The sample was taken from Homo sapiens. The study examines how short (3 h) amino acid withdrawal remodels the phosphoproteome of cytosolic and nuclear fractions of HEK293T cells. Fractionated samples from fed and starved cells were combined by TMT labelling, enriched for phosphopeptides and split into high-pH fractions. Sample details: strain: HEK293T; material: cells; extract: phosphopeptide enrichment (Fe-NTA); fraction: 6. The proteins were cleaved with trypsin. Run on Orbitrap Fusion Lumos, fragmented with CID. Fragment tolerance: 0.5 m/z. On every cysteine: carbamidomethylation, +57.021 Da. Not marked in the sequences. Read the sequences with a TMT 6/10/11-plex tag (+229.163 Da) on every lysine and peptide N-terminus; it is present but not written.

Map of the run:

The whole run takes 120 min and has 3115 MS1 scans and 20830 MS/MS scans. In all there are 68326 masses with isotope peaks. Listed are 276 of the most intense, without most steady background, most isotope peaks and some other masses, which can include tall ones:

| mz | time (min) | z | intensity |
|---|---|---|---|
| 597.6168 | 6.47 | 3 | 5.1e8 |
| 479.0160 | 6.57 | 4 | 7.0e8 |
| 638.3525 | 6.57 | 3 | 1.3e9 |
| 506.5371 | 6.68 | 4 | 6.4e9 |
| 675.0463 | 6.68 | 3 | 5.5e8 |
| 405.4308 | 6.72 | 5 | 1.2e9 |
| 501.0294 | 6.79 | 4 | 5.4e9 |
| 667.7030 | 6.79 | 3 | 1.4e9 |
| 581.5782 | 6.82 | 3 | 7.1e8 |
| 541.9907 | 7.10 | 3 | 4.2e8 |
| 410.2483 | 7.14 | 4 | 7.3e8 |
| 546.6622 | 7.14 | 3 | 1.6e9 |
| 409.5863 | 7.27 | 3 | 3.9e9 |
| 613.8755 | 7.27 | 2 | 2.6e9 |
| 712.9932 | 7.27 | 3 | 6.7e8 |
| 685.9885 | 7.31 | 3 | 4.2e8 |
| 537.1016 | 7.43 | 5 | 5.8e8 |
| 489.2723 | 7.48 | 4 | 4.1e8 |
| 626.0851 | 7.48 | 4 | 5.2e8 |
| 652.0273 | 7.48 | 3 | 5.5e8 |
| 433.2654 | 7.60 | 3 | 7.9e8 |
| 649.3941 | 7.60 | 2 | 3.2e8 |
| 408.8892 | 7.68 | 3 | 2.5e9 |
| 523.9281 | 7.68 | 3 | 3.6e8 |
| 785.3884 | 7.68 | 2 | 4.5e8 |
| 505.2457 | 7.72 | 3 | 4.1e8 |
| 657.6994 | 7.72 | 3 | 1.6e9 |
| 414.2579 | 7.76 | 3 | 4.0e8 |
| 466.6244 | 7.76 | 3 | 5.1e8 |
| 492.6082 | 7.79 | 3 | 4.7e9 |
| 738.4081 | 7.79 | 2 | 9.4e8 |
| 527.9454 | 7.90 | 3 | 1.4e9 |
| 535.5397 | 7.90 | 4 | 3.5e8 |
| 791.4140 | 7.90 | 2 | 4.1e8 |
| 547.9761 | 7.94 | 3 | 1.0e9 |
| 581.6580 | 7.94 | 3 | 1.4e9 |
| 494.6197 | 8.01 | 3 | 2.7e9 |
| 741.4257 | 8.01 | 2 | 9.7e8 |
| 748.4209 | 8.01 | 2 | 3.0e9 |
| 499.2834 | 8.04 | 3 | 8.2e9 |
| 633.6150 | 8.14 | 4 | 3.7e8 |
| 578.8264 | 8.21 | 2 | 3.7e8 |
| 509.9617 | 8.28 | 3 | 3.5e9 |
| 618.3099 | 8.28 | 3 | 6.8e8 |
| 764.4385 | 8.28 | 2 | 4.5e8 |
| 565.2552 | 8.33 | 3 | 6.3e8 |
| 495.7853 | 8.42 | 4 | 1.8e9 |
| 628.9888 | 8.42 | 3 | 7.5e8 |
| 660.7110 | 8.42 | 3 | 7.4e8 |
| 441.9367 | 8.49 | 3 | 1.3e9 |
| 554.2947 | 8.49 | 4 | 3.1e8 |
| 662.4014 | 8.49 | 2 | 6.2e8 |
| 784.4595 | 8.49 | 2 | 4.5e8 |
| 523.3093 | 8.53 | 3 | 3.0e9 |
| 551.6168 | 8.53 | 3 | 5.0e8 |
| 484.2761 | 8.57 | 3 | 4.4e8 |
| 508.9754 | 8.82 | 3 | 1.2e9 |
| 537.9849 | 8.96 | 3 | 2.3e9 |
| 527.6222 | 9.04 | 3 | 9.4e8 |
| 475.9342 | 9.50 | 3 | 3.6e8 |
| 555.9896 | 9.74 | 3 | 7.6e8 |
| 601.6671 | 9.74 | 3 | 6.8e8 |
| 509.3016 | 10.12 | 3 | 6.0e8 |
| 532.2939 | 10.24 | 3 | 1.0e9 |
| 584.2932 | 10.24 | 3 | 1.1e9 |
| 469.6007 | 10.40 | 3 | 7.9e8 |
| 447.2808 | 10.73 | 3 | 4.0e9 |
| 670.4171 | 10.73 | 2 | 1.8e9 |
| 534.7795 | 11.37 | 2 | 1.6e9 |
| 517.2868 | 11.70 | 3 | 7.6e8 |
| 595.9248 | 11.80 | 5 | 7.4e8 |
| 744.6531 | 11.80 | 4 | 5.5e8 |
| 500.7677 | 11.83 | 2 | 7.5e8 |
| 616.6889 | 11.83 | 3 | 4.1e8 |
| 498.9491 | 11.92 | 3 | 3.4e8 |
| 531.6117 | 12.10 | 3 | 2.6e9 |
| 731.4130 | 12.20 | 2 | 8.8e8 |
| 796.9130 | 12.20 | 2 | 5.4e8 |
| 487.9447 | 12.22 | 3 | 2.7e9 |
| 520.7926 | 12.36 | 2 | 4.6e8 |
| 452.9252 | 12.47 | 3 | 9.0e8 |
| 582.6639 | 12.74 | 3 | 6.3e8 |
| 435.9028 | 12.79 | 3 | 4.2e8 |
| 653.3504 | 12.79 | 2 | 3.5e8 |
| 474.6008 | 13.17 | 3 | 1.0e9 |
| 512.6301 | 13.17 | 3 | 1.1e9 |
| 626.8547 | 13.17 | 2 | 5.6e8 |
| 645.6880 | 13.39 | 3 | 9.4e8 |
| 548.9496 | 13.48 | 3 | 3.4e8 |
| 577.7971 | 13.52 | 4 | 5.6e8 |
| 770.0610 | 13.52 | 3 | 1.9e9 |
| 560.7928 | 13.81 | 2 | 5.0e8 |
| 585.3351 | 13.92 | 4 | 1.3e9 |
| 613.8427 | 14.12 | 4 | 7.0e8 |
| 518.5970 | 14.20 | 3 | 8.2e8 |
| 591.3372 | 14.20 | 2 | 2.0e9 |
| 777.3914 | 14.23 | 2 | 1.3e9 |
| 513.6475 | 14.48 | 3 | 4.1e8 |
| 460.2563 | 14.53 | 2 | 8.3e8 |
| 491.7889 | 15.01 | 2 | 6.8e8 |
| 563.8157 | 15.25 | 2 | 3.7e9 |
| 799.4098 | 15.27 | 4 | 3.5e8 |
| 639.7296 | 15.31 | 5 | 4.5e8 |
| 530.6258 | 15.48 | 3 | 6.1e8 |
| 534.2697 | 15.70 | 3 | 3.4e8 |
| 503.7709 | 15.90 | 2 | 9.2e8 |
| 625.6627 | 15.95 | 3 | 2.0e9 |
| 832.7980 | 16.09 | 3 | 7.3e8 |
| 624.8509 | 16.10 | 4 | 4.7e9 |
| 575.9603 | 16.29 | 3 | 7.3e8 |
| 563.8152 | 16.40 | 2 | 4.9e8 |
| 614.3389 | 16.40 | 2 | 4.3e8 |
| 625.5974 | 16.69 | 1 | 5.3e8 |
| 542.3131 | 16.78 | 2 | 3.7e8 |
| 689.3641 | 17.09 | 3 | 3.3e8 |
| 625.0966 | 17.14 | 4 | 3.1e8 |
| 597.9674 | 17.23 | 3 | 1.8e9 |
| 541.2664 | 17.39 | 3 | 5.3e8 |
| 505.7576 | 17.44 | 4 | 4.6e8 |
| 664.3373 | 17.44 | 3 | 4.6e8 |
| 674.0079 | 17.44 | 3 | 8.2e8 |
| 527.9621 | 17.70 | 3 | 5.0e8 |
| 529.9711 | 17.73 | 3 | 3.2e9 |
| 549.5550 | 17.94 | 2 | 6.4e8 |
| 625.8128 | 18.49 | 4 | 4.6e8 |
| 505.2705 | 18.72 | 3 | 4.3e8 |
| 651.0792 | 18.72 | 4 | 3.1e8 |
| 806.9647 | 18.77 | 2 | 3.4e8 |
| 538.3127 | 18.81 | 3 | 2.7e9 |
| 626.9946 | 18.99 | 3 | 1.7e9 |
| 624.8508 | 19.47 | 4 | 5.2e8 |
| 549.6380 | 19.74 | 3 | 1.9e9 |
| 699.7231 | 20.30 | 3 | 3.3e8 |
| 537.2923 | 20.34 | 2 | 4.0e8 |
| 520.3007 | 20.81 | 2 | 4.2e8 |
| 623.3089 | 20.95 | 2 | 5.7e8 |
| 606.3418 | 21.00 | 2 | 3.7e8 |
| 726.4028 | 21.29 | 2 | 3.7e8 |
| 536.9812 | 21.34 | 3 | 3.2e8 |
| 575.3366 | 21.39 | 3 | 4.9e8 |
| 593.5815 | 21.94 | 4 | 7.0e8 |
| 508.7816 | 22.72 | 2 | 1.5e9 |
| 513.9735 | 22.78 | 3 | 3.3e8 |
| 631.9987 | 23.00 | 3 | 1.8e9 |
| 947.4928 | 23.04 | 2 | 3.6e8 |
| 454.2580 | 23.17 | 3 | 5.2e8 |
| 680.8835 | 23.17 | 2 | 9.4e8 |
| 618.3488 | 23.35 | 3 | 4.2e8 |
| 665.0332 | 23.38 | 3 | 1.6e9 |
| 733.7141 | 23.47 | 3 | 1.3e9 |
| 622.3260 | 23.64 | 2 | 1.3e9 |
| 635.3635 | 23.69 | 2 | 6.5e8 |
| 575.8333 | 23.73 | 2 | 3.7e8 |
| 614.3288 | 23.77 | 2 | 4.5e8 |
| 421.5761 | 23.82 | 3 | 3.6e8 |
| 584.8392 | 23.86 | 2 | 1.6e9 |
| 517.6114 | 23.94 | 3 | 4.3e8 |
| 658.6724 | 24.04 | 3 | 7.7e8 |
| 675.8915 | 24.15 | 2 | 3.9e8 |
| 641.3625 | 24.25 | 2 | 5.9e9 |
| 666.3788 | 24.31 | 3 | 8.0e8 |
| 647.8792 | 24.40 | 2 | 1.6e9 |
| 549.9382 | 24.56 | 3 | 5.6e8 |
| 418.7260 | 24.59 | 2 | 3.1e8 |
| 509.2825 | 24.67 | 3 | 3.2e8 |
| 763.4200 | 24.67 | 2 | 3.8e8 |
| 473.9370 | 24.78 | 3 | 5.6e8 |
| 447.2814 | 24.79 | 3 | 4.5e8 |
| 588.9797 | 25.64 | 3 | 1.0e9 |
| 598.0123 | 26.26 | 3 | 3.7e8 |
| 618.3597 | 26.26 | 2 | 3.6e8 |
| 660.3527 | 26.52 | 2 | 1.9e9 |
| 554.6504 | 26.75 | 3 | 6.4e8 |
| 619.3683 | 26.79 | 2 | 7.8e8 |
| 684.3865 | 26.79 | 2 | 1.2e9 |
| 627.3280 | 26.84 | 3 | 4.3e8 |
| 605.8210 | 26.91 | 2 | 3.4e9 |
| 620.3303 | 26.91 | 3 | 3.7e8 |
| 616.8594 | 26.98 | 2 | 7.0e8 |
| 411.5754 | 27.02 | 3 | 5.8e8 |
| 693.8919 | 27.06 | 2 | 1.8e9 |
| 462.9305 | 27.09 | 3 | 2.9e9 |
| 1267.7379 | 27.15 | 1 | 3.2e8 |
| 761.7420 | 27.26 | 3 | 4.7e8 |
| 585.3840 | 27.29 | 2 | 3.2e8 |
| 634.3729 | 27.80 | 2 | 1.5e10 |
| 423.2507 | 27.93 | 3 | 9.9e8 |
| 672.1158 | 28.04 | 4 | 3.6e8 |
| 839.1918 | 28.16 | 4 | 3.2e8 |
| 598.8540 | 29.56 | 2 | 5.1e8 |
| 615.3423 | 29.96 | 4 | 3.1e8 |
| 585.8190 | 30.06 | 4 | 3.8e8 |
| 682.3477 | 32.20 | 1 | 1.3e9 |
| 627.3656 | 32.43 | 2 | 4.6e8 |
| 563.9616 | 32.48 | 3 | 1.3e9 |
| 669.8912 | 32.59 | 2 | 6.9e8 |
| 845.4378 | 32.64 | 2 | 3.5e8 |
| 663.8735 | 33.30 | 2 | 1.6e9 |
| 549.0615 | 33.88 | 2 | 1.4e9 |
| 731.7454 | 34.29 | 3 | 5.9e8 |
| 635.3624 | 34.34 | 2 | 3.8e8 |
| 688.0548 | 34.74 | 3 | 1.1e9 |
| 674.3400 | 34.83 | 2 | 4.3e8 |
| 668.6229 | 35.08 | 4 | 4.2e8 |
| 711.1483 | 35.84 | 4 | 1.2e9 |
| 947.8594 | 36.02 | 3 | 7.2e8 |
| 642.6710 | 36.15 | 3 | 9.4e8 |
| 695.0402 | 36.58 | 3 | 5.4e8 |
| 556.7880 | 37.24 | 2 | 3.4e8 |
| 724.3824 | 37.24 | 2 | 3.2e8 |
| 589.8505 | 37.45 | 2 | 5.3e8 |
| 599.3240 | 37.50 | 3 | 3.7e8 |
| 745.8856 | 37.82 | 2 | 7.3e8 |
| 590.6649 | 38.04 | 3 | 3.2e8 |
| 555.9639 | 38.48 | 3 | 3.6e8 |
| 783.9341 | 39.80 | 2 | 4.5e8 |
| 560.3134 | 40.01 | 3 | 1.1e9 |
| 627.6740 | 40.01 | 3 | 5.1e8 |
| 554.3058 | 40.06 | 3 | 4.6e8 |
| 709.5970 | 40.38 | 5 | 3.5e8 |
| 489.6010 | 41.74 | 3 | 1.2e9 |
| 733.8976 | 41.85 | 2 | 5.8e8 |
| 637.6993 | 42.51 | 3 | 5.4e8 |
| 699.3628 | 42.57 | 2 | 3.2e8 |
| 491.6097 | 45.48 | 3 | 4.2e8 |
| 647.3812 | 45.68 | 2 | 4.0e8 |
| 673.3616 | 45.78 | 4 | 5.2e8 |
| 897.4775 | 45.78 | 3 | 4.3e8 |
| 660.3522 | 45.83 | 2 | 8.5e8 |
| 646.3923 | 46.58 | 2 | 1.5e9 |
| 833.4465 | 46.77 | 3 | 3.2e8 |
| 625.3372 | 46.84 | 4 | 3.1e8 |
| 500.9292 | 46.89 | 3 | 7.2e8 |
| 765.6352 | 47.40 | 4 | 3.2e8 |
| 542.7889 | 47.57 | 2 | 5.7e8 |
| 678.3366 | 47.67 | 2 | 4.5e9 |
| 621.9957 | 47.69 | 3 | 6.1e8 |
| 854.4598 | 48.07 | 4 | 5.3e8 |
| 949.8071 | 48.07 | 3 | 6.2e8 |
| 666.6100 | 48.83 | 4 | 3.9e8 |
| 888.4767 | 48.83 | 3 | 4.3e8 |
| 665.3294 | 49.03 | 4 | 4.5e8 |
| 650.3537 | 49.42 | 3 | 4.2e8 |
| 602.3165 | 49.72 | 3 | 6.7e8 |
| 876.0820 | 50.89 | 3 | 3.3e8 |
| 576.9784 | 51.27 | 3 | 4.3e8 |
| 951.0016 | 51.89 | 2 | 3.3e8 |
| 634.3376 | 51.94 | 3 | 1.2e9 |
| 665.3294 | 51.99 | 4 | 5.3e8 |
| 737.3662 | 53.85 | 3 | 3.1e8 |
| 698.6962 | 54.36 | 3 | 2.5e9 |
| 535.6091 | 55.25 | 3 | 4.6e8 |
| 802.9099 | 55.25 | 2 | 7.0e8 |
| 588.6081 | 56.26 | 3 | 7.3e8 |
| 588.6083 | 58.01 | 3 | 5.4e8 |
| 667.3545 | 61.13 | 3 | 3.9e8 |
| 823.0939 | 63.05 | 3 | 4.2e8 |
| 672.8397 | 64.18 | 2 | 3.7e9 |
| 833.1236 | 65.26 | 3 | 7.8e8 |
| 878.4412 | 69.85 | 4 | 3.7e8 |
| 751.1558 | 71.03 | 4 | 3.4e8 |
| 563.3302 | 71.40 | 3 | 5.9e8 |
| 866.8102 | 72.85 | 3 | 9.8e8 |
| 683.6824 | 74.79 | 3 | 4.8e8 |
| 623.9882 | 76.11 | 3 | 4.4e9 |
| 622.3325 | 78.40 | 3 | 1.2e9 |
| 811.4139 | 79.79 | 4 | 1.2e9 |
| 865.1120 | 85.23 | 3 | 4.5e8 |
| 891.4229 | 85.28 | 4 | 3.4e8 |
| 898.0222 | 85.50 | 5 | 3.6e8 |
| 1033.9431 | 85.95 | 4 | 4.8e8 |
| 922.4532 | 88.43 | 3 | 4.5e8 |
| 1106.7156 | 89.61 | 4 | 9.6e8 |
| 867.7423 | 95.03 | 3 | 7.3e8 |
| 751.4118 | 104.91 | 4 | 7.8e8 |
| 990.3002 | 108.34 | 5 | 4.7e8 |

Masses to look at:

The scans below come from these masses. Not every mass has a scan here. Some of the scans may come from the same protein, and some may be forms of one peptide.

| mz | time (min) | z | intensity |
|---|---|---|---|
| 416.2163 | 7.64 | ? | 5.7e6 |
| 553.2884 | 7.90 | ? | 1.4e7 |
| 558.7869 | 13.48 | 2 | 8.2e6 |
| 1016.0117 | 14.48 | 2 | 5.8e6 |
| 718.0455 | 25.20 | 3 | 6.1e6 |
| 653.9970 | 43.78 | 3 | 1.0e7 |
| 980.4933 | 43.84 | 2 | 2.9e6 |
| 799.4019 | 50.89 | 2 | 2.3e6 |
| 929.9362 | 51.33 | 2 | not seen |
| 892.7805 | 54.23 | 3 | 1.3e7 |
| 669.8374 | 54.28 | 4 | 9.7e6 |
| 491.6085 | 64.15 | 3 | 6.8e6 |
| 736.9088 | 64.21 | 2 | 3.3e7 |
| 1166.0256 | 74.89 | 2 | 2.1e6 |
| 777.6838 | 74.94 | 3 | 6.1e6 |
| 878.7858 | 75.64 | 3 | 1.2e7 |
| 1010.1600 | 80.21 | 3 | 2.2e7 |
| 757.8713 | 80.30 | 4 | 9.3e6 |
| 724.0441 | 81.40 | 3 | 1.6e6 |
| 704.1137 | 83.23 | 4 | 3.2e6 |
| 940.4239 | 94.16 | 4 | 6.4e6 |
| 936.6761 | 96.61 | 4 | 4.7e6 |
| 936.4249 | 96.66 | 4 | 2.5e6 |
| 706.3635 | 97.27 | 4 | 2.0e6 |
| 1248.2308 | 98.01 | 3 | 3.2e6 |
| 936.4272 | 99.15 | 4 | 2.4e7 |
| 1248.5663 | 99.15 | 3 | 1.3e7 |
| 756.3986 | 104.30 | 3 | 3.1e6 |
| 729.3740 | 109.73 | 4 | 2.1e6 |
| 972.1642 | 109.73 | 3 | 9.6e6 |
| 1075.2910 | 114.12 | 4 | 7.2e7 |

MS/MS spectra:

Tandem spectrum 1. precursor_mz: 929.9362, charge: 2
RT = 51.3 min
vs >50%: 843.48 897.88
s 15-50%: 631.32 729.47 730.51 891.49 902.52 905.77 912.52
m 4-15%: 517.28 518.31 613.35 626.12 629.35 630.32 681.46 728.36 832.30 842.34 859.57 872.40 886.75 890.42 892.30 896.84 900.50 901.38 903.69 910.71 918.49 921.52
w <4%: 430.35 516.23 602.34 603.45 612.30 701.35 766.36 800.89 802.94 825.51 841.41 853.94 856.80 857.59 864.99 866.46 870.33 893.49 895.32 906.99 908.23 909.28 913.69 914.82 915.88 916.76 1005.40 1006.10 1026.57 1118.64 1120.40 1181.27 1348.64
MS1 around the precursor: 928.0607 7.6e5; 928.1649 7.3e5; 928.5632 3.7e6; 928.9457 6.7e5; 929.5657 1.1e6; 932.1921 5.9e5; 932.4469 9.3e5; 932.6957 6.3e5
Peak annotations: -
Likeliest peptide: unassigned

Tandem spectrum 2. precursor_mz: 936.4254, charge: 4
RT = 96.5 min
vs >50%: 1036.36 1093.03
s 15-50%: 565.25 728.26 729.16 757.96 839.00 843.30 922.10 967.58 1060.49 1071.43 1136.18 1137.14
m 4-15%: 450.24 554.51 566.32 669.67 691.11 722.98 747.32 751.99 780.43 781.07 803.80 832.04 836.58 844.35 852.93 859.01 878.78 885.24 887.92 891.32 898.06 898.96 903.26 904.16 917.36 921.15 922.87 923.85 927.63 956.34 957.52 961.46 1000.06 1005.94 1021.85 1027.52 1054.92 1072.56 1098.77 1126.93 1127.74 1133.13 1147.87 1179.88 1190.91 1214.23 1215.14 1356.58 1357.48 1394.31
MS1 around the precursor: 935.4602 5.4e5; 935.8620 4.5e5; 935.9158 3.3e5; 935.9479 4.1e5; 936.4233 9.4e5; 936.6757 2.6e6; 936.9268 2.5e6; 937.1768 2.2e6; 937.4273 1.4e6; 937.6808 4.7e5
Peak annotations:
y3 +FQR	450.24
y4 +D	565.25
y5 +Y	728.26
y6 +D	843.30
y7 +L	956.34
y8 +D	1071.43
y12^2+	780.43
b12^2+	747.32
b14^2+ +PS	839.00
b18^2+	1036.36
b19^2+ +L	1093.03
b20^2+ +S	1136.18
b21^2+ +S	1179.88
b22-98^2+	1214.23
y4 M+1	566.32
y6 M+1	844.35
y7 M+1	957.52
y8 M+1	1072.56
Likeliest peptide: SAAEMYGSVTEHPSPSPLLSSS[+79.9663]FDLDYDFQR, probability 25% / SAAEMYGSVTEHPSPSPLLSS[+79.9663]SFDLDYDFQR, probability 20% / SAAEMYGSVTEHPSPS[+79.9663]PLLSSSFDLDYDFQR, probability 10% / SAAEMYGSVTEHPSPSPLLS[+79.9663]SSFDLDYDFQR, probability 10% / other, probability 35%
The peaks do not settle the modification site.

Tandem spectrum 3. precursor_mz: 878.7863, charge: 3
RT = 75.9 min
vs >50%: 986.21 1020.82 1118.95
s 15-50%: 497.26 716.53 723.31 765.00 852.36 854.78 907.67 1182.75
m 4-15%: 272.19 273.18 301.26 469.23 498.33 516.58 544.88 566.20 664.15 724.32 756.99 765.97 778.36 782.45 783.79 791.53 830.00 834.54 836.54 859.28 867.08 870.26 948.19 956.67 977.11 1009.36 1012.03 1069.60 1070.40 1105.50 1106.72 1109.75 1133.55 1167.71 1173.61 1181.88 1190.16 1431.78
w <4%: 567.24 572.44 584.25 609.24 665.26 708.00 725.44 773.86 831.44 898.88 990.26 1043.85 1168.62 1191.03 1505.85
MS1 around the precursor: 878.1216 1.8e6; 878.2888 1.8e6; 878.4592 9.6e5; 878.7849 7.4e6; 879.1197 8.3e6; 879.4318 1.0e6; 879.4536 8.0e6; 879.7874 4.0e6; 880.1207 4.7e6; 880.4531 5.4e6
Peak annotations:
y2 +PR	272.19
y5 +S[+79.9663]PQ	664.15
y17^2+	956.67
y20^2+ +VPE	1118.95
y21^2+ +P	1167.71
b1 +A	301.26
b5	723.31
b9	1105.50
b13	1505.85
b17^2+	986.21
y5-98	566.20
y7-98	778.36
y13-98	1431.78
y13-98^2+	716.53
y14-98^2+	773.86
y16-18^2+	898.88
y18-18^2+	1012.03
b20-98^2+	1133.55
a1	273.18
a3	469.23
b3 or y4	497.26
y17-98^2+ or y16^2+	907.67
y18^2+ or b18-98^2+	1020.82
b20^2+ or b21-98^2+	1181.88
y5-98 M+1	567.24
b5 M+1	724.32
Likeliest peptide: APVPEPGLDLSLSPRPDS[+79.9663]PQPR, probability 90% / APVPEPGLDLSLS[+79.9663]PRPDSPQPR, probability 5%
The peaks do not settle the modification site.

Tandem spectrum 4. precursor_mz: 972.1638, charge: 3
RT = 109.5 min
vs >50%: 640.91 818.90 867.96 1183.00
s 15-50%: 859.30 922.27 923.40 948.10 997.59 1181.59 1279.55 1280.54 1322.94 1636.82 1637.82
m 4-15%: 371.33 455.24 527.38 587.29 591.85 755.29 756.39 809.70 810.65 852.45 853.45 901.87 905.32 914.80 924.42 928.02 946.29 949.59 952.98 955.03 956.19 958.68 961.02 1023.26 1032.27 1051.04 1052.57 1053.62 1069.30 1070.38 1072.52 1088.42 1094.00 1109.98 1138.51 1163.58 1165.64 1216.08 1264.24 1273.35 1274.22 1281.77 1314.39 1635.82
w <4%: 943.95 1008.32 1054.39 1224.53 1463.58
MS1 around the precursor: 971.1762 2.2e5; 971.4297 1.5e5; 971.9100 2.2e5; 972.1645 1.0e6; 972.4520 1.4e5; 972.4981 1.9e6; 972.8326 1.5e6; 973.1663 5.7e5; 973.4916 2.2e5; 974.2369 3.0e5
Peak annotations:
y3 +VPR	371.33
y5 +SE	587.29
y7 +PA	755.29
y8 +S[+79.9663]	922.27
y9 +F	1069.30
y11 +PL	1279.55
y14 +NNE	1636.82
b3 +AIL	527.38
b6 +LPD	852.45
b8 +LS	1052.57
b13	1635.82
y8-17	905.32
b9-18	1163.58
b22-98^2+	1273.35
y14^2+ or b13^2+	818.90
b9 or y11-98	1181.59
y7 M+1	756.39
b6 M+1	853.45
y8 M+1	923.40
y9 M+1	1070.38
y14 M+1	1637.82
Likeliest peptide: AILLPDLSEPNNEPLFS[+79.9663]PASEVPR, probability 98%

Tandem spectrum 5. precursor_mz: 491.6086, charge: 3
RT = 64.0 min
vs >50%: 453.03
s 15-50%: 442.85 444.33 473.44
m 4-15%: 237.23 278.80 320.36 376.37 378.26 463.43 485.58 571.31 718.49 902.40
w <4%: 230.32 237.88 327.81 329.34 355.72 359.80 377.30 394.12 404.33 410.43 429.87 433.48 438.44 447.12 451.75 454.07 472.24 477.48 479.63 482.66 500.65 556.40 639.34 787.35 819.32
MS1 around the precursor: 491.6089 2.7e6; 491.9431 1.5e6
Peak annotations:
y1 +K	376.37
y2 +P	473.44
y2^2+	237.23
y3^2+ +T[+79.9663]	327.81
y4^2+ +T	378.26
b3 +LEV	571.31
b4 +F	718.49
b5 +T	819.32
b5^2+	410.43
y3-98	556.40
y3-98^2+	278.80
y5-18^2+	442.85
a2	444.33
parent-18^3+	485.58
y1 M+1	377.30
Likeliest peptide: LEVFTT[+79.9663]PK, probability 99%

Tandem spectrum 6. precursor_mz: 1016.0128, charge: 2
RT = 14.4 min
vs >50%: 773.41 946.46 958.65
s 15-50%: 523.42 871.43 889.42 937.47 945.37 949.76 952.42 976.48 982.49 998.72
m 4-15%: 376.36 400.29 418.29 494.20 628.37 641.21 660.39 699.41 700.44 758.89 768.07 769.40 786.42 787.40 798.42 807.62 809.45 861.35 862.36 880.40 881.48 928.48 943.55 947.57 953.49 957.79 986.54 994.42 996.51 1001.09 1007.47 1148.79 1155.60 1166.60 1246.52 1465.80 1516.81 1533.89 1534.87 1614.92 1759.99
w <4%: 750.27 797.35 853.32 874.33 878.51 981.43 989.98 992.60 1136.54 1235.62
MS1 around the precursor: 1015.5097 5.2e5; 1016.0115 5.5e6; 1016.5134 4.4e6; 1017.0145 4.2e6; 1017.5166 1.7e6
Peak annotations:
y7	797.35
y10 +SPS[+79.9663]	1148.79
b2 +ST	418.29
b4 +PL	628.37
b5 +A	699.41
b6 +S	786.42
b8-18	952.42
b10-98	1136.54
b14-98	1533.89
b14-17	1614.92
y3 or b2-18	400.29
y14^2+ or y15-98^2+	758.89
b8-18 M+1	953.49
Likeliest peptide: STPLASPSPS[+79.9663]PGRSPQR, probability 45% / STPLASPS[+79.9663]PSPGRSPQR, probability 40% / STPLASPSPSPGRS[+79.9663]PQR, probability 15%
The peaks do not settle the modification site.

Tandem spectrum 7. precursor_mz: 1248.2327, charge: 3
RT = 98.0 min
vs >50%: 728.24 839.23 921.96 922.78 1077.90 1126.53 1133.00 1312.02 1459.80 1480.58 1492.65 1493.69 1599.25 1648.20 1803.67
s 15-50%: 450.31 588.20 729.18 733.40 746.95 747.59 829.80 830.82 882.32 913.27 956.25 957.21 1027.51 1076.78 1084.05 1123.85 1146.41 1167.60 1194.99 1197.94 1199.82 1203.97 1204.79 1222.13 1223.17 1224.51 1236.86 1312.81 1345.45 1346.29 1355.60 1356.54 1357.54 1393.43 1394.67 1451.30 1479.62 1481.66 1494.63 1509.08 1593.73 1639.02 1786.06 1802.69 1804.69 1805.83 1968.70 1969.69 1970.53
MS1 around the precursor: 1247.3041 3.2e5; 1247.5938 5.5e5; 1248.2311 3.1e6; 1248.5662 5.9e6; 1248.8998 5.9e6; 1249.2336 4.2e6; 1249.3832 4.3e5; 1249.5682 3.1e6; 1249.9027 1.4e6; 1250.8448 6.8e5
Peak annotations:
y3 +FQR	450.31
y5 +YD	728.24
y7 +LD	956.25
y12	1479.62
y15 +PLL	1802.69
y16 +S[+79.9663]	1969.69
y18^2+ +SP	1077.90
y20^2+ +HP	1194.99
b4	588.20
b6 +MY	882.32
b11	1355.60
b12 +H	1492.65
b12^2+	746.95
b19^2+	1133.00
y28-98^2+	1593.73
b16-98^2+	921.96
b24-98^2+	1345.45
y5 M+1	729.18
b11 M+1	1356.54
b12 M+1	1493.69
y16 M+1	1970.53
Likeliest peptide: SAAEMYGSVTEHPSPS[+79.9663]PLLSSSFDLDYDFQR, probability 45% / SAAEMYGSVTEHPS[+79.9663]PSPLLSSSFDLDYDFQR, probability 40%
The peaks do not settle the modification site.

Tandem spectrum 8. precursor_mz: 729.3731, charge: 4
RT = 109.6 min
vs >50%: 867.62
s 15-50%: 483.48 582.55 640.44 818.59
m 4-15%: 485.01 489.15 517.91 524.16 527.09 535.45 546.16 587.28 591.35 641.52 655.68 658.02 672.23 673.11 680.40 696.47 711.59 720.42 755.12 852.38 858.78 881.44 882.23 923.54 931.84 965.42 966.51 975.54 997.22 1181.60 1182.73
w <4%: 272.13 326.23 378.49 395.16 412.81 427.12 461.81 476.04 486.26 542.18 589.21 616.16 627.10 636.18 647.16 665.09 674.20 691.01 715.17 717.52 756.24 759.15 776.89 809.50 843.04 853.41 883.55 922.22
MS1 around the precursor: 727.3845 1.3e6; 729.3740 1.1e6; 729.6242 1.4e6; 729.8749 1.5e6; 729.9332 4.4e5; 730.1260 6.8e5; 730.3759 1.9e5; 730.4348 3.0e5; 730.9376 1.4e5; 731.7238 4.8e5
The same neutral mass as scan 4, at another charge and at about the same time. Recurring here: scan 4's b6, y5 and y8.
Peak annotations:
y2 +PR	272.13
y5 +SEV	587.28
y8 +S[+79.9663]PA	922.22
y15^2+	867.62
y16^2+ +E	931.84
y17^2+ +S	975.54
b4	640.44
b6 +PD	852.38
b7 +L	965.42
b7^2+	483.48
y9-98^2+	486.26
b3 or b8^2+	527.09
b5-17 or b18-98^3+	720.42
b13^2+ or y14^2+	818.59
b9 or y11-98	1181.60
b4 M+1	641.52
b6 M+1	853.41
Likeliest peptide: AILLPDLSEPNNEPLFS[+79.9663]PASEVPR, probability 99%

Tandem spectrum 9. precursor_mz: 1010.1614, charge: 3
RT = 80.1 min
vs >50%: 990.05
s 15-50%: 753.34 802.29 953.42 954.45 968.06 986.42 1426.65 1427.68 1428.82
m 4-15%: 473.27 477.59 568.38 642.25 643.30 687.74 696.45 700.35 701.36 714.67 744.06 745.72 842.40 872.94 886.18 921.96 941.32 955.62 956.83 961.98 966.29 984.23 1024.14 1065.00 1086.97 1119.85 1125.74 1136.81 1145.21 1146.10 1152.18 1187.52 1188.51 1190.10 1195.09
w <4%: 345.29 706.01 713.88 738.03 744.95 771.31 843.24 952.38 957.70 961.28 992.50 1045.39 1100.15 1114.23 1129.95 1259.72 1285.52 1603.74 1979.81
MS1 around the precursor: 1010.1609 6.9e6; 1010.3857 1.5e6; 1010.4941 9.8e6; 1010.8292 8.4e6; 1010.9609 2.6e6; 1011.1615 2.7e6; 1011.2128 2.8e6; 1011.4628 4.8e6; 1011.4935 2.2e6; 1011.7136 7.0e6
Peak annotations:
y3 +GLR	345.29
y6 +PAE	642.25
y7 +E	771.31
y8 +A	842.40
y11 +SEE	1187.52
y14 +PAA	1426.65
y14^2+	713.88
y18^2+	941.32
b3 +WQR	700.35
b11^2+	802.29
b13^2+ +PA	886.18
b24^2+	1427.68
y20-98^2+	1024.14
b6-98	953.42
b6-98^2+	477.59
b10-98^2+	696.45
b14-98^2+	872.94
b17-98^2+	1045.39
b19-98^2+	1145.21
y7-18 or b11-98^2+	753.34
y6 M+1	643.30
y8 M+1	843.24
y11 M+1	1188.51
Likeliest peptide: WQRPSS[+79.9663]PPPFLPAASEEAEPAEGLR, probability 85% / WQRPS[+79.9663]SPPPFLPAASEEAEPAEGLR, probability 15%
The peaks do not settle the modification site.

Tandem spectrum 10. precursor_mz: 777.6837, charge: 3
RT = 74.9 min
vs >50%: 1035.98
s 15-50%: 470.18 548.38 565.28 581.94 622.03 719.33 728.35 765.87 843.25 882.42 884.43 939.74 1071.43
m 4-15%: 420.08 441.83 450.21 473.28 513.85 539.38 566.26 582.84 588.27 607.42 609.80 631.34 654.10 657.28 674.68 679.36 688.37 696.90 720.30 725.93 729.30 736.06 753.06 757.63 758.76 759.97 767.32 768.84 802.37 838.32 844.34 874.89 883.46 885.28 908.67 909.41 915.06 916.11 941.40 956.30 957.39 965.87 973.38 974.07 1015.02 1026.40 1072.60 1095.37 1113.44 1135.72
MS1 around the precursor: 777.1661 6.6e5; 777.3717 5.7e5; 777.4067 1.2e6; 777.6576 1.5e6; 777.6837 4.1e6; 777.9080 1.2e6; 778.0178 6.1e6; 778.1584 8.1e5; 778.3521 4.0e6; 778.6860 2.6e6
Peak annotations:
y3 +FQR	450.21
y4 +D	565.28
y5 +Y	728.35
y6 +D	843.25
y7 +L	956.30
y8 +D	1071.43
y9^2+ +F	609.80
y11^2+ +SS	696.90
b4	588.27
b5 +M	719.33
b6 +Y	882.42
b6^2+	441.83
b8 +GS	1026.40
b9 +S	1113.44
b13^2+	802.37
b15^2+ +YD	941.40
b16^2+ +F	1015.02
b9-18^2+	548.38
b14-18^2+	874.89
y4 M+1	566.26
b5 M+1	720.30
y5 M+1	729.30
y6 M+1	844.34
b6 M+1	883.46
y7 M+1	957.39
y8 M+1	1072.60
Likeliest peptide: SAAEMYGSSFDLDYDFQR, probability 99%

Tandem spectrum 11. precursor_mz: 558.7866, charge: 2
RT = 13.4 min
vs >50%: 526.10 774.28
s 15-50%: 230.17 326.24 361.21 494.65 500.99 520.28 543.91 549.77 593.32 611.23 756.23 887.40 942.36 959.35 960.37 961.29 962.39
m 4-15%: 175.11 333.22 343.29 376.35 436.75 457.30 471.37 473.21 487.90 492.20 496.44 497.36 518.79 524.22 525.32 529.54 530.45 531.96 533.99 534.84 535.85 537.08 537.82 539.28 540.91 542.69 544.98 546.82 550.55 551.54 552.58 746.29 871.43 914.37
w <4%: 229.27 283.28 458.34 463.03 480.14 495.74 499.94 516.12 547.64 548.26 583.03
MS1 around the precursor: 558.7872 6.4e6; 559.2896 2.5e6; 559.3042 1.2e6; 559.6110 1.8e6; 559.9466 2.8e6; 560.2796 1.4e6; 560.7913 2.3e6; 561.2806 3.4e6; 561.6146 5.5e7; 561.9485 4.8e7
Peak annotations:
y1 +R	175.11
y3 +PA	343.29
y6 +YSY	756.23
b1 +M	361.21
b2 +Y	524.22
b3 +S	611.23
b4 +Y	774.28
b5 +P	871.43
b6 +A	942.36
a1	333.22
a4	746.29
a6	914.37
y5 or b3-18	593.32
parent-18^2+	549.77
b2 M+1	525.32
Likeliest peptide: MYSYPAR, probability 85% / other, probability 15%

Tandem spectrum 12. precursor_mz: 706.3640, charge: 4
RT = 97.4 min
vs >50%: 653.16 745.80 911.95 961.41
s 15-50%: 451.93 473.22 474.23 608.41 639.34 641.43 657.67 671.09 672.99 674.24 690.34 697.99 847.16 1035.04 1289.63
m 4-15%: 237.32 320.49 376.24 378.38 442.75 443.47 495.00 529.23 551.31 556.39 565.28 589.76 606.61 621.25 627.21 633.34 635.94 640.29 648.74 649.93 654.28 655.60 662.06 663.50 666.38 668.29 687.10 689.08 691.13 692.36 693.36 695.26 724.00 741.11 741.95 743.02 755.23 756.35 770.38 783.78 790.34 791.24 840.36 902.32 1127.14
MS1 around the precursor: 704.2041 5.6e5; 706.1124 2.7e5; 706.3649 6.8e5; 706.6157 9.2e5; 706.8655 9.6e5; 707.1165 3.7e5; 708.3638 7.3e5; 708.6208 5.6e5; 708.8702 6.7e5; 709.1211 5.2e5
Compared with scan 5, the neutral mass is about 1349.62 Da heavier. The peaks in common include scan 5's y1, y2, y2^2+ and y4^2+.
Peak annotations:
y1 +K	376.24
y2 +P	473.22
y2^2+	237.32
y4 +TT[+79.9663]	755.23
y4^2+	378.38
y5^2+ +F	451.93
b2 +WI	529.23
b10^2+	790.34
b11^2+ +L	847.16
b13^2+ +EV	961.41
y3-98	556.39
b3-18	608.41
b12^2+ or b13-98^2+	911.95
y2 M+1	474.23
Likeliest peptide: WIPGAADDS[+79.9663]KLEVFTT[+79.9663]PK, probability 95%

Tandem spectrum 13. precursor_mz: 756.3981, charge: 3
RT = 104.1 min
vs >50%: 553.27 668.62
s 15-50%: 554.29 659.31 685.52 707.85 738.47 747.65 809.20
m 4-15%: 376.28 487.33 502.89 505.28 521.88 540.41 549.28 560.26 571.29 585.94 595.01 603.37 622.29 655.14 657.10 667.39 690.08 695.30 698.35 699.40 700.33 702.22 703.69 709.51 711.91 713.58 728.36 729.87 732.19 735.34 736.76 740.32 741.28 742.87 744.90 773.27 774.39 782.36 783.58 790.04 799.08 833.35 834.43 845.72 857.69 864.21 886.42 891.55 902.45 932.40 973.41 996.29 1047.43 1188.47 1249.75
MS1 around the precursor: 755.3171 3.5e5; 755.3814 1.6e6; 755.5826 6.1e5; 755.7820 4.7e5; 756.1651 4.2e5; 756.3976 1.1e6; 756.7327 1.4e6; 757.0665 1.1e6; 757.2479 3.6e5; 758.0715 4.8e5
Peak annotations:
y5	553.27
y7 +IS[+79.9663]	833.35
y8 +V	932.40
y9^2+ +F	540.41
y13^2+	747.65
b3 +ELV	571.29
b5 +SD	773.27
b6 +L	886.42
b7 +S	973.41
b7^2+	487.33
b9 +SQ	1188.47
b9^2+	595.01
b10^2+ +F	668.62
b12^2+ +VI	774.39
y6-98	622.29
y6-18	702.22
y7-98	735.34
b10-18^2+	659.31
b13-98^2+	809.20
y5 M+1	554.29
Likeliest peptide: ELVSDLSSQFVIS[+79.9663]PPALR, probability 99%

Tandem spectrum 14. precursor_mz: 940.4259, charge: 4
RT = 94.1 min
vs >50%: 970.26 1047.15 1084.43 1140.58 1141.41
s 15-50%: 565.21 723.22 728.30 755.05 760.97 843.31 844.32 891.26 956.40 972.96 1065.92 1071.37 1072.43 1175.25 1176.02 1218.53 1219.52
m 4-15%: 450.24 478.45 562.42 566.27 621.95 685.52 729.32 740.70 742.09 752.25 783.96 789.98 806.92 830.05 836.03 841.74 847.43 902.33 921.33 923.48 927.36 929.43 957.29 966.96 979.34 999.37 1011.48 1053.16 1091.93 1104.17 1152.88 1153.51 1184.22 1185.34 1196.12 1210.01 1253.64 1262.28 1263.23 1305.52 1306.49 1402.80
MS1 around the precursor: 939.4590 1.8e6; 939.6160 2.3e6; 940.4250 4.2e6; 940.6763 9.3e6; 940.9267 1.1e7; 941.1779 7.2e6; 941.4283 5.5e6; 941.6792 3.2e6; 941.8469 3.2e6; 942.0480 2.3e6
Peak annotations:
y3 +FQR	450.24
y4 +D	565.21
y5 +Y	728.30
y6 +D	843.31
y7 +L	956.40
y8 +D	1071.37
y9 +F	1218.53
y10 +S	1305.52
y24^2+	1402.80
b9	1141.41
b12^2+ +TEH	755.05
b16^2+	979.34
b18^2+ +PL	1084.43
b19^2+ +L	1140.58
b20^2+ +S	1184.22
y21-98^2+	1210.01
b20-18^2+	1175.25
b22-18^2+	1262.28
a7	927.36
y4 M+1	566.27
y5 M+1	729.32
y6 M+1	844.32
y7 M+1	957.29
y8 M+1	1072.43
y9 M+1	1219.52
Likeliest peptide: SAAEM[+15.9949]YGSVTEHPSPS[+79.9663]PLLSSSFDLDYDFQR, probability 50% / SAAEM[+15.9949]YGSVTEHPS[+79.9663]PSPLLSSSFDLDYDFQR, probability 40%
The peaks do not settle the modification site.

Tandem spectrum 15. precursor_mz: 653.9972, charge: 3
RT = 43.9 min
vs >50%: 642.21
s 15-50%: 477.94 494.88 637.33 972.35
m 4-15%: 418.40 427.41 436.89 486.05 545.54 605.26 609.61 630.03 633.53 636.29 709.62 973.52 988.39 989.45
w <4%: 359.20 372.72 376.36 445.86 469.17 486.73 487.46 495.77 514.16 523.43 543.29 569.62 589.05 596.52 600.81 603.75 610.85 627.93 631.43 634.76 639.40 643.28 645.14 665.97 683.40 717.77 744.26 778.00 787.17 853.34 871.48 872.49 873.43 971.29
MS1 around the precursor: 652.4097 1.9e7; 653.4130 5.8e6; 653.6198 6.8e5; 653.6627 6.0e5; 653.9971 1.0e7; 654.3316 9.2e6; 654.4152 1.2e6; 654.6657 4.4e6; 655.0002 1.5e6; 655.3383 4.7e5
Peak annotations:
y6	988.39
y6^2+	494.88
b6	871.48
b7 +T	972.35
b7^2+	486.73
b7-18^2+	477.94
b6 M+1	872.49
b7 M+1	973.52
y6 M+1	989.45
Likeliest peptide: EPINSTTPFNSS[+79.9663]K, probability 95% / EPINSTTPFNS[+79.9663]SK, probability 5%
The peaks do not settle the modification site.

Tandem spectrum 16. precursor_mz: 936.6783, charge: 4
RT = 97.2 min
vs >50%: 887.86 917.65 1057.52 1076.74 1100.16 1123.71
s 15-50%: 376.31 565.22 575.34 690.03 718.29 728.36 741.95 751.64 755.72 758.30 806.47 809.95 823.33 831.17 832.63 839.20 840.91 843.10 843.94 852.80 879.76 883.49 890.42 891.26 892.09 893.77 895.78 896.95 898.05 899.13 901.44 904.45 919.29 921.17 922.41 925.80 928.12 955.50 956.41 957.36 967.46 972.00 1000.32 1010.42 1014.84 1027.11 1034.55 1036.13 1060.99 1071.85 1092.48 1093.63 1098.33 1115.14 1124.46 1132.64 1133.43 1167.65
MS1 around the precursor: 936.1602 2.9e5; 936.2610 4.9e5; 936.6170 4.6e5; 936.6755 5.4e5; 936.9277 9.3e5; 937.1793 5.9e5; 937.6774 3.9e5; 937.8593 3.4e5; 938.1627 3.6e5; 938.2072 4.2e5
Peak annotations:
y4	565.22
y5 +Y	728.36
y7 +LD	956.41
b14^2+	839.20
b15^2+ +P	887.86
b18^2+ +SPL	1036.13
b19^2+ +L	1092.48
b18-18^2+	1027.11
Likeliest peptide: SAAEMYGSVTEHPSPSPLLSSS[+79.9663]FDLDYDFQR with an M+1 precursor, probability 10% / SAAEMYGSVTEHPSPS[+79.9663]PLLSSSFDLDYDFQR with an M+1 precursor, probability 10% / SAAEMYGS[+79.9663]VTEHPSPSPLLSSSFDLDYDFQR with an M+1 precursor, probability 10% / SAAEMY[+79.9663]GSVTEHPSPSPLLSSSFDLDYDFQR with an M+1 precursor, probability 5% / other, probability 65%
The peaks do not settle the modification site.

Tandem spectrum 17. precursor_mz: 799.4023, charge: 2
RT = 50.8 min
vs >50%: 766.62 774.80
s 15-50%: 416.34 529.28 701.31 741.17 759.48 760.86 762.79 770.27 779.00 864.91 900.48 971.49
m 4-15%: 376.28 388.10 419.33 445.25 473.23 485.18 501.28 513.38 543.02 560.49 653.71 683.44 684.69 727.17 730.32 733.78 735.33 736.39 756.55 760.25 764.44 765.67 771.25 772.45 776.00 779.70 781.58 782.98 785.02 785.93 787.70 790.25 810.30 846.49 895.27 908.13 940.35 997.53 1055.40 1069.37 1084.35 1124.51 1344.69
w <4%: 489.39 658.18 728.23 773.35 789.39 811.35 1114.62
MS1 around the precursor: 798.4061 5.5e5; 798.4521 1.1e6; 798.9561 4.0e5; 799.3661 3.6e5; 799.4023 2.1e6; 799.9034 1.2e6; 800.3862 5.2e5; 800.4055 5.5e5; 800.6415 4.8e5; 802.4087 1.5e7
Peak annotations:
y1 +K	376.28
y3 +DS[+79.9663]	658.18
y8	1069.37
b1 +W	416.34
b2 +I	529.28
b4 +PG	683.44
b7 +AAD	940.35
b8 +D	1055.40
y2-98	445.25
y8-98	971.49
y9-98	1084.35
b5-18	736.39
b9-98	1124.51
a1	388.10
a2	501.28
parent-18^2+	790.25
Likeliest peptide: WIPGAADDS[+79.9663]K, probability 95%

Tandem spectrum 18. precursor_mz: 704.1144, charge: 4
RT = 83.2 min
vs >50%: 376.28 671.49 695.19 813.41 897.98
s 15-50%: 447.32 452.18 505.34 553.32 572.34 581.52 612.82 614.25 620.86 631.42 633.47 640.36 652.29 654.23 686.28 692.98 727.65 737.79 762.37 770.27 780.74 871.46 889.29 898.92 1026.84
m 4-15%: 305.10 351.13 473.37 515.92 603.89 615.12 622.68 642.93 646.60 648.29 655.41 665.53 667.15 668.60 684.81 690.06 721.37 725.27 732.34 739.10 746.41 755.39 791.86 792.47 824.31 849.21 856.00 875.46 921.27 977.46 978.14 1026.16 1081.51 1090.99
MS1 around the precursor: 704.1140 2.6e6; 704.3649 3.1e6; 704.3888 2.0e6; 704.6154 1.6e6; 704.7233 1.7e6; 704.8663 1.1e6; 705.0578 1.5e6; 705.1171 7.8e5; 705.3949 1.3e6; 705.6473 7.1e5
Peak annotations:
y1 +K	376.28
y2 +E	505.34
y3 +Q	633.47
y4 +E	762.37
y5 +I	875.46
y8^2+ +IHV	612.82
y13^2+	897.98
b3 +LPI	553.32
b4 +S	640.36
b5 +D	755.39
b10^2+	667.15
b16^2+	1026.84
b17^2+ +E	1090.99
y8-18^2+	603.89
b12-98^2+	746.41
b14-98^2+	871.46
b16-98^2+	977.46
Likeliest peptide: LPISDS[+79.9663]PPDTQEIHVIEQEK, probability 98%

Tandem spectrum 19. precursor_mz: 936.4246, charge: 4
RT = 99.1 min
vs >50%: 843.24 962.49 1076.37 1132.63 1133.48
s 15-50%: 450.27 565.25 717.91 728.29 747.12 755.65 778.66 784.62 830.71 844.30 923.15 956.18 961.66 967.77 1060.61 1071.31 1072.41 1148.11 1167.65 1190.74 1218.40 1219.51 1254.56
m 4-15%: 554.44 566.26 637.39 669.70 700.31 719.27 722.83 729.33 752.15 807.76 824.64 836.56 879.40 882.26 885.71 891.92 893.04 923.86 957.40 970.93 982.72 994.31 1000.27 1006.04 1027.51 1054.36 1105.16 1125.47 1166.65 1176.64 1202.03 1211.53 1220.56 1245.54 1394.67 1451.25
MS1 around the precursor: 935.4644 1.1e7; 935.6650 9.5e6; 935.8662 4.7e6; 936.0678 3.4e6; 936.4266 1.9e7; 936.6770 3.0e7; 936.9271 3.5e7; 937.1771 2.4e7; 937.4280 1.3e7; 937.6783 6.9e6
Peak annotations:
y3 +FQR	450.27
y4 +D	565.25
y5 +Y	728.29
y6 +D	843.24
y7 +L	956.18
y8 +D	1071.31
y9 +F	1218.40
y17^2+	994.31
b5	719.27
b6 +Y	882.26
b9 +GSV	1125.47
b12^2+ +TEH	747.12
b16^2+	970.93
b18^2+ +PL	1076.37
b19^2+ +L	1132.63
b21^2+ +SS	1219.51
y8-17	1054.36
y4 M+1	566.26
y5 M+1	729.33
y6 M+1	844.30
y8 M+1	1072.41
Likeliest peptide: SAAEMYGSVTEHPS[+79.9663]PSPLLSSSFDLDYDFQR, probability 45% / SAAEMYGSVTEHPSPS[+79.9663]PLLSSSFDLDYDFQR, probability 40% / other, probability 15%
The peaks do not settle the modification site.

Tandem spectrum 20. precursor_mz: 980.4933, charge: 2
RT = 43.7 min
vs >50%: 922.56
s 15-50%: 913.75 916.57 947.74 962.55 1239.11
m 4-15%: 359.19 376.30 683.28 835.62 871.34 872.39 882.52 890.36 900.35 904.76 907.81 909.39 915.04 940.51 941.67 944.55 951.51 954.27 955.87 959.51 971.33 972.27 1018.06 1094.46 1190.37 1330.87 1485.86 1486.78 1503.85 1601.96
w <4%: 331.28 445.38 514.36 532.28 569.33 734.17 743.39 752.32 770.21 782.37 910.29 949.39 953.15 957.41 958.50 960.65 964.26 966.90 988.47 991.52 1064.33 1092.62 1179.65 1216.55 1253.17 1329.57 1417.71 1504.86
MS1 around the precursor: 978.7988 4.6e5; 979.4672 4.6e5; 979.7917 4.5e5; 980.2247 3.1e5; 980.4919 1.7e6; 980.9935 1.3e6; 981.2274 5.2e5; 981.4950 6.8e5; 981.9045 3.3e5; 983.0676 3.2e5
Peak annotations:
y1 +K	376.30
y6	988.47
y12	1601.96
b1 +E	359.19
b3 +PI	569.33
b4 +N	683.28
b9	1216.55
b10 +N	1330.87
b11 +S	1417.71
y2-98	445.38
y3-98	532.28
y6-98	890.36
y7-98	991.52
y8-98	1092.62
y9-98	1179.65
y12-98	1503.85
a1	331.28
a7	944.55
Likeliest peptide: EPINSTTPFNSS[+79.9663]K, probability 95%

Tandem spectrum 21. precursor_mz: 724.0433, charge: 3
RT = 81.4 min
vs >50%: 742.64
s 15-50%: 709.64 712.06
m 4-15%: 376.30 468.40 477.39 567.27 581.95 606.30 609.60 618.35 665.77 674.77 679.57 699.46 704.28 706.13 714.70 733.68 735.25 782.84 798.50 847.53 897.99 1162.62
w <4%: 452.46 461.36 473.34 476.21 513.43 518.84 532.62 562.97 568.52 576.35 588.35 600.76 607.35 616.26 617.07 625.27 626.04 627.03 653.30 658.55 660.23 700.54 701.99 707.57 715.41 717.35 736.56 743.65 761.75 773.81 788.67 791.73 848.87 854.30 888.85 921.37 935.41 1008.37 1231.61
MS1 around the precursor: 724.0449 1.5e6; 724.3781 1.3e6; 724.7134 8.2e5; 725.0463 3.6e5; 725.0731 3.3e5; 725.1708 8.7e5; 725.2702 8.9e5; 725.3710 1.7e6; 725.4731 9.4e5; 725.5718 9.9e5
Peak annotations:
y1 +K	376.30
y2 +T	477.39
y3 +E	606.30
y5 +WE	921.37
b3 +GLL	513.43
b9	1162.62
y3-18	588.35
b10-98^2+	576.35
b11-18^2+	709.64
y3 M+1	607.35
Likeliest peptide: GLLSQGS[+79.9663]PLSWEETK, probability 70% / GLLS[+79.9663]QGSPLSWEETK, probability 25%
The peaks do not settle the modification site.

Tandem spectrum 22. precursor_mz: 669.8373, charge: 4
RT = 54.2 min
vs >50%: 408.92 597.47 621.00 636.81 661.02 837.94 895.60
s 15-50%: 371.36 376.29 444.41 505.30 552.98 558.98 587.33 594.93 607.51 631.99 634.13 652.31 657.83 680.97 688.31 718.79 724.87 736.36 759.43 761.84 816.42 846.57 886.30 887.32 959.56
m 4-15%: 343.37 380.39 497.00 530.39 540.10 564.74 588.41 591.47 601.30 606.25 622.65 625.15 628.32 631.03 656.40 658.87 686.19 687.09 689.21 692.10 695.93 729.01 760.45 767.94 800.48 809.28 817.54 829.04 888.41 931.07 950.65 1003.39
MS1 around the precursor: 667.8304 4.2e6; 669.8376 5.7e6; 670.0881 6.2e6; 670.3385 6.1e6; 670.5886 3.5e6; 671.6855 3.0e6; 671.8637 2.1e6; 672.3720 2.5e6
Peak annotations:
y1 +K	376.29
y2 +E	505.30
y3 +T	606.25
y6 +DS[+79.9663]D	1003.39
y7^2+ +K	680.97
y9^2+ +EQ	809.28
y10^3+ +G	558.98
y11^2+ +N[+0.9840]	895.60
y11^3+	597.47
y12^2+ +A	931.07
y12^3+	621.00
y13^2+ +G	959.56
b3 +LPF	587.33
b4 +T	688.31
b5 +A	759.43
b6 +G	816.42
b9^2+ +AN[+0.9840]G	530.39
b10^2+ +E	594.93
y11-98^2+	846.57
y10^2+ or b12^2+	837.94
b4 M+1	689.21
b5 M+1	760.45
b6 M+1	817.54
Likeliest peptide: LPFTAGAN[+0.9840]GEQKDS[+79.9663]DTEK, probability 90%

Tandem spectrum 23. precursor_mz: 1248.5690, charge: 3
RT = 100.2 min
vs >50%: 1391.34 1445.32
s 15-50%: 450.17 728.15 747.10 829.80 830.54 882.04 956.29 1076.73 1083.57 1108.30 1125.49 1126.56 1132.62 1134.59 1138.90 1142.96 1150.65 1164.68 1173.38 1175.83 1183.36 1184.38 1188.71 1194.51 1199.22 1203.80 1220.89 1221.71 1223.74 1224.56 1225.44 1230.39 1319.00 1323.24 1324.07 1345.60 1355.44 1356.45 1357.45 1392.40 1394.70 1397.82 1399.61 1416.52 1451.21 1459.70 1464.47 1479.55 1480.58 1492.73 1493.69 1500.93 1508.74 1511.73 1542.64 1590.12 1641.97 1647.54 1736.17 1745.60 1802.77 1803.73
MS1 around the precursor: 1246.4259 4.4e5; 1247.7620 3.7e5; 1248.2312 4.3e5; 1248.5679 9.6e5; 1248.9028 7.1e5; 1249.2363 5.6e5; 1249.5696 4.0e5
Peak annotations:
y3 +FQR	450.17
y5 +YD	728.15
y7 +LD	956.29
y12	1479.55
y15 +PLL	1802.77
y20^2+	1194.51
y30^3+	1142.96
b9	1125.49
b11 +TE	1355.44
b12 +H	1492.73
b12^2+	747.10
b19^2+	1132.62
b20^2+ +S	1175.83
b27^2+	1590.12
b28^2+ +D	1647.54
b14-98^2+	829.80
b19-98^2+	1083.57
y12 M+1	1480.58
b12 M+1	1493.69
y15 M+1	1803.73
Likeliest peptide: SAAEMYGSVTEHPS[+79.9663]PSPLLSSSFDLDYDFQR with an M+1 precursor, probability 65% / SAAEMYGSVTEHPSPS[+79.9663]PLLSSSFDLDYDFQR with an M+1 precursor, probability 25%
The peaks do not settle the modification site.

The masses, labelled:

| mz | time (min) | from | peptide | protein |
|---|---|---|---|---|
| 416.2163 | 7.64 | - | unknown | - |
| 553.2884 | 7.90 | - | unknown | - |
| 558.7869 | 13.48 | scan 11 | MYSYPAR | HNRNPC |
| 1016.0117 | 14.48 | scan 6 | STPLASPSPS[+79.9663]PGRSPQR (site uncertain) | AHCTF1 |
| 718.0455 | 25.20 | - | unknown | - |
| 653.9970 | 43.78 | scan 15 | EPINSTTPFNSS[+79.9663]K (site uncertain) | AHCTF1 |
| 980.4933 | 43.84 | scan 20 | EPINSTTPFNSS[+79.9663]K | AHCTF1 |
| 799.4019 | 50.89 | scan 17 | WIPGAADDS[+79.9663]K | AHCTF1 |
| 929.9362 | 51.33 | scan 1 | unknown | - |
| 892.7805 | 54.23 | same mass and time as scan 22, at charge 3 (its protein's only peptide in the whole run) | LPFTAGAN[+0.9840]GEQKDS[+79.9663]DTEK | ANKRD11 (rests on one peptide) |
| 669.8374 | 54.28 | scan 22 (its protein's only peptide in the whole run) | LPFTAGAN[+0.9840]GEQKDS[+79.9663]DTEK | ANKRD11 (rests on one peptide) |
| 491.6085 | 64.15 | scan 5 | LEVFTT[+79.9663]PK | AHCTF1 |
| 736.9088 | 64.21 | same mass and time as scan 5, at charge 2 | LEVFTT[+79.9663]PK | AHCTF1 |
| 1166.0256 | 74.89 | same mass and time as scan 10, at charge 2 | SAAEMYGSSFDLDYDFQR | a variant or close relative of HNRNPC |
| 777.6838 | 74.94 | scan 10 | SAAEMYGSSFDLDYDFQR | a variant or close relative of HNRNPC |
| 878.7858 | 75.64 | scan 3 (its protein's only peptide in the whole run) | APVPEPGLDLSLSPRPDS[+79.9663]PQPR (site uncertain) | PPP1R35 (rests on one peptide) |
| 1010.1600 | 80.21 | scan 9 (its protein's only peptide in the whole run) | WQRPSS[+79.9663]PPPFLPAASEEAEPAEGLR (site uncertain) | TPRN (rests on one peptide) |
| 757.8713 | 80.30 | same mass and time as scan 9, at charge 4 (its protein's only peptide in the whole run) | WQRPSS[+79.9663]PPPFLPAASEEAEPAEGLR (site uncertain) | TPRN (rests on one peptide) |
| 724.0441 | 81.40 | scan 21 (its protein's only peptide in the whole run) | GLLSQGS[+79.9663]PLSWEETK (site uncertain) | GCLC (rests on one peptide) |
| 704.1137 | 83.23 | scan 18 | LPISDS[+79.9663]PPDTQEIHVIEQEK | AHCTF1 |
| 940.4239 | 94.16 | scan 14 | SAAEM[+15.9949]YGSVTEHPSPS[+79.9663]PLLSSSFDLDYDFQR (site uncertain) | HNRNPC |
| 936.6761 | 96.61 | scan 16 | SAAEMYGSVTEHPSPSPLLSSS[+79.9663]FDLDYDFQR with an M+1 precursor (only a guess) | HNRNPC, if the peptide is right |
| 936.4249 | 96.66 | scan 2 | SAAEMYGSVTEHPSPSPLLSSS[+79.9663]FDLDYDFQR (only a guess) | HNRNPC, if the peptide is right |
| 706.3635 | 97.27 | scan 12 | WIPGAADDS[+79.9663]KLEVFTT[+79.9663]PK | AHCTF1 |
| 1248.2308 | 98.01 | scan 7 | SAAEMYGSVTEHPSPS[+79.9663]PLLSSSFDLDYDFQR (site uncertain) | HNRNPC |
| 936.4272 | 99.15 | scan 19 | SAAEMYGSVTEHPS[+79.9663]PSPLLSSSFDLDYDFQR (site uncertain) | HNRNPC |
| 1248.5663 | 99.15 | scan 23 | SAAEMYGSVTEHPS[+79.9663]PSPLLSSSFDLDYDFQR with an M+1 precursor (site uncertain) | HNRNPC |
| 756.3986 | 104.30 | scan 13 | ELVSDLSSQFVIS[+79.9663]PPALR | AHCTF1 |
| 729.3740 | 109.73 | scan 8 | AILLPDLSEPNNEPLFS[+79.9663]PASEVPR | AHCTF1 |
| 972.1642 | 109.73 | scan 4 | AILLPDLSEPNNEPLFS[+79.9663]PASEVPR | AHCTF1 |
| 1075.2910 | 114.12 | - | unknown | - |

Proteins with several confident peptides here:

- Scans 4, 5, 6, 8, 12, 13, 15, 17, 18 and 20: 8 peptides of Protein ELYS (AHCTF1, Q8WYP5). These scans cover residues 1070-1082, 1209-1225, 1242-1259, 1508-1527, 2104-2127 and 2142-2159 of its 2266 residues.
- Scans 7, 10, 11, 14, 19 and 23: 3 peptides of Heterogeneous nuclear ribonucleoproteins C1/C2 (HNRNPC, P07910) or of its close relatives. Scans 2 and 16 may belong here too.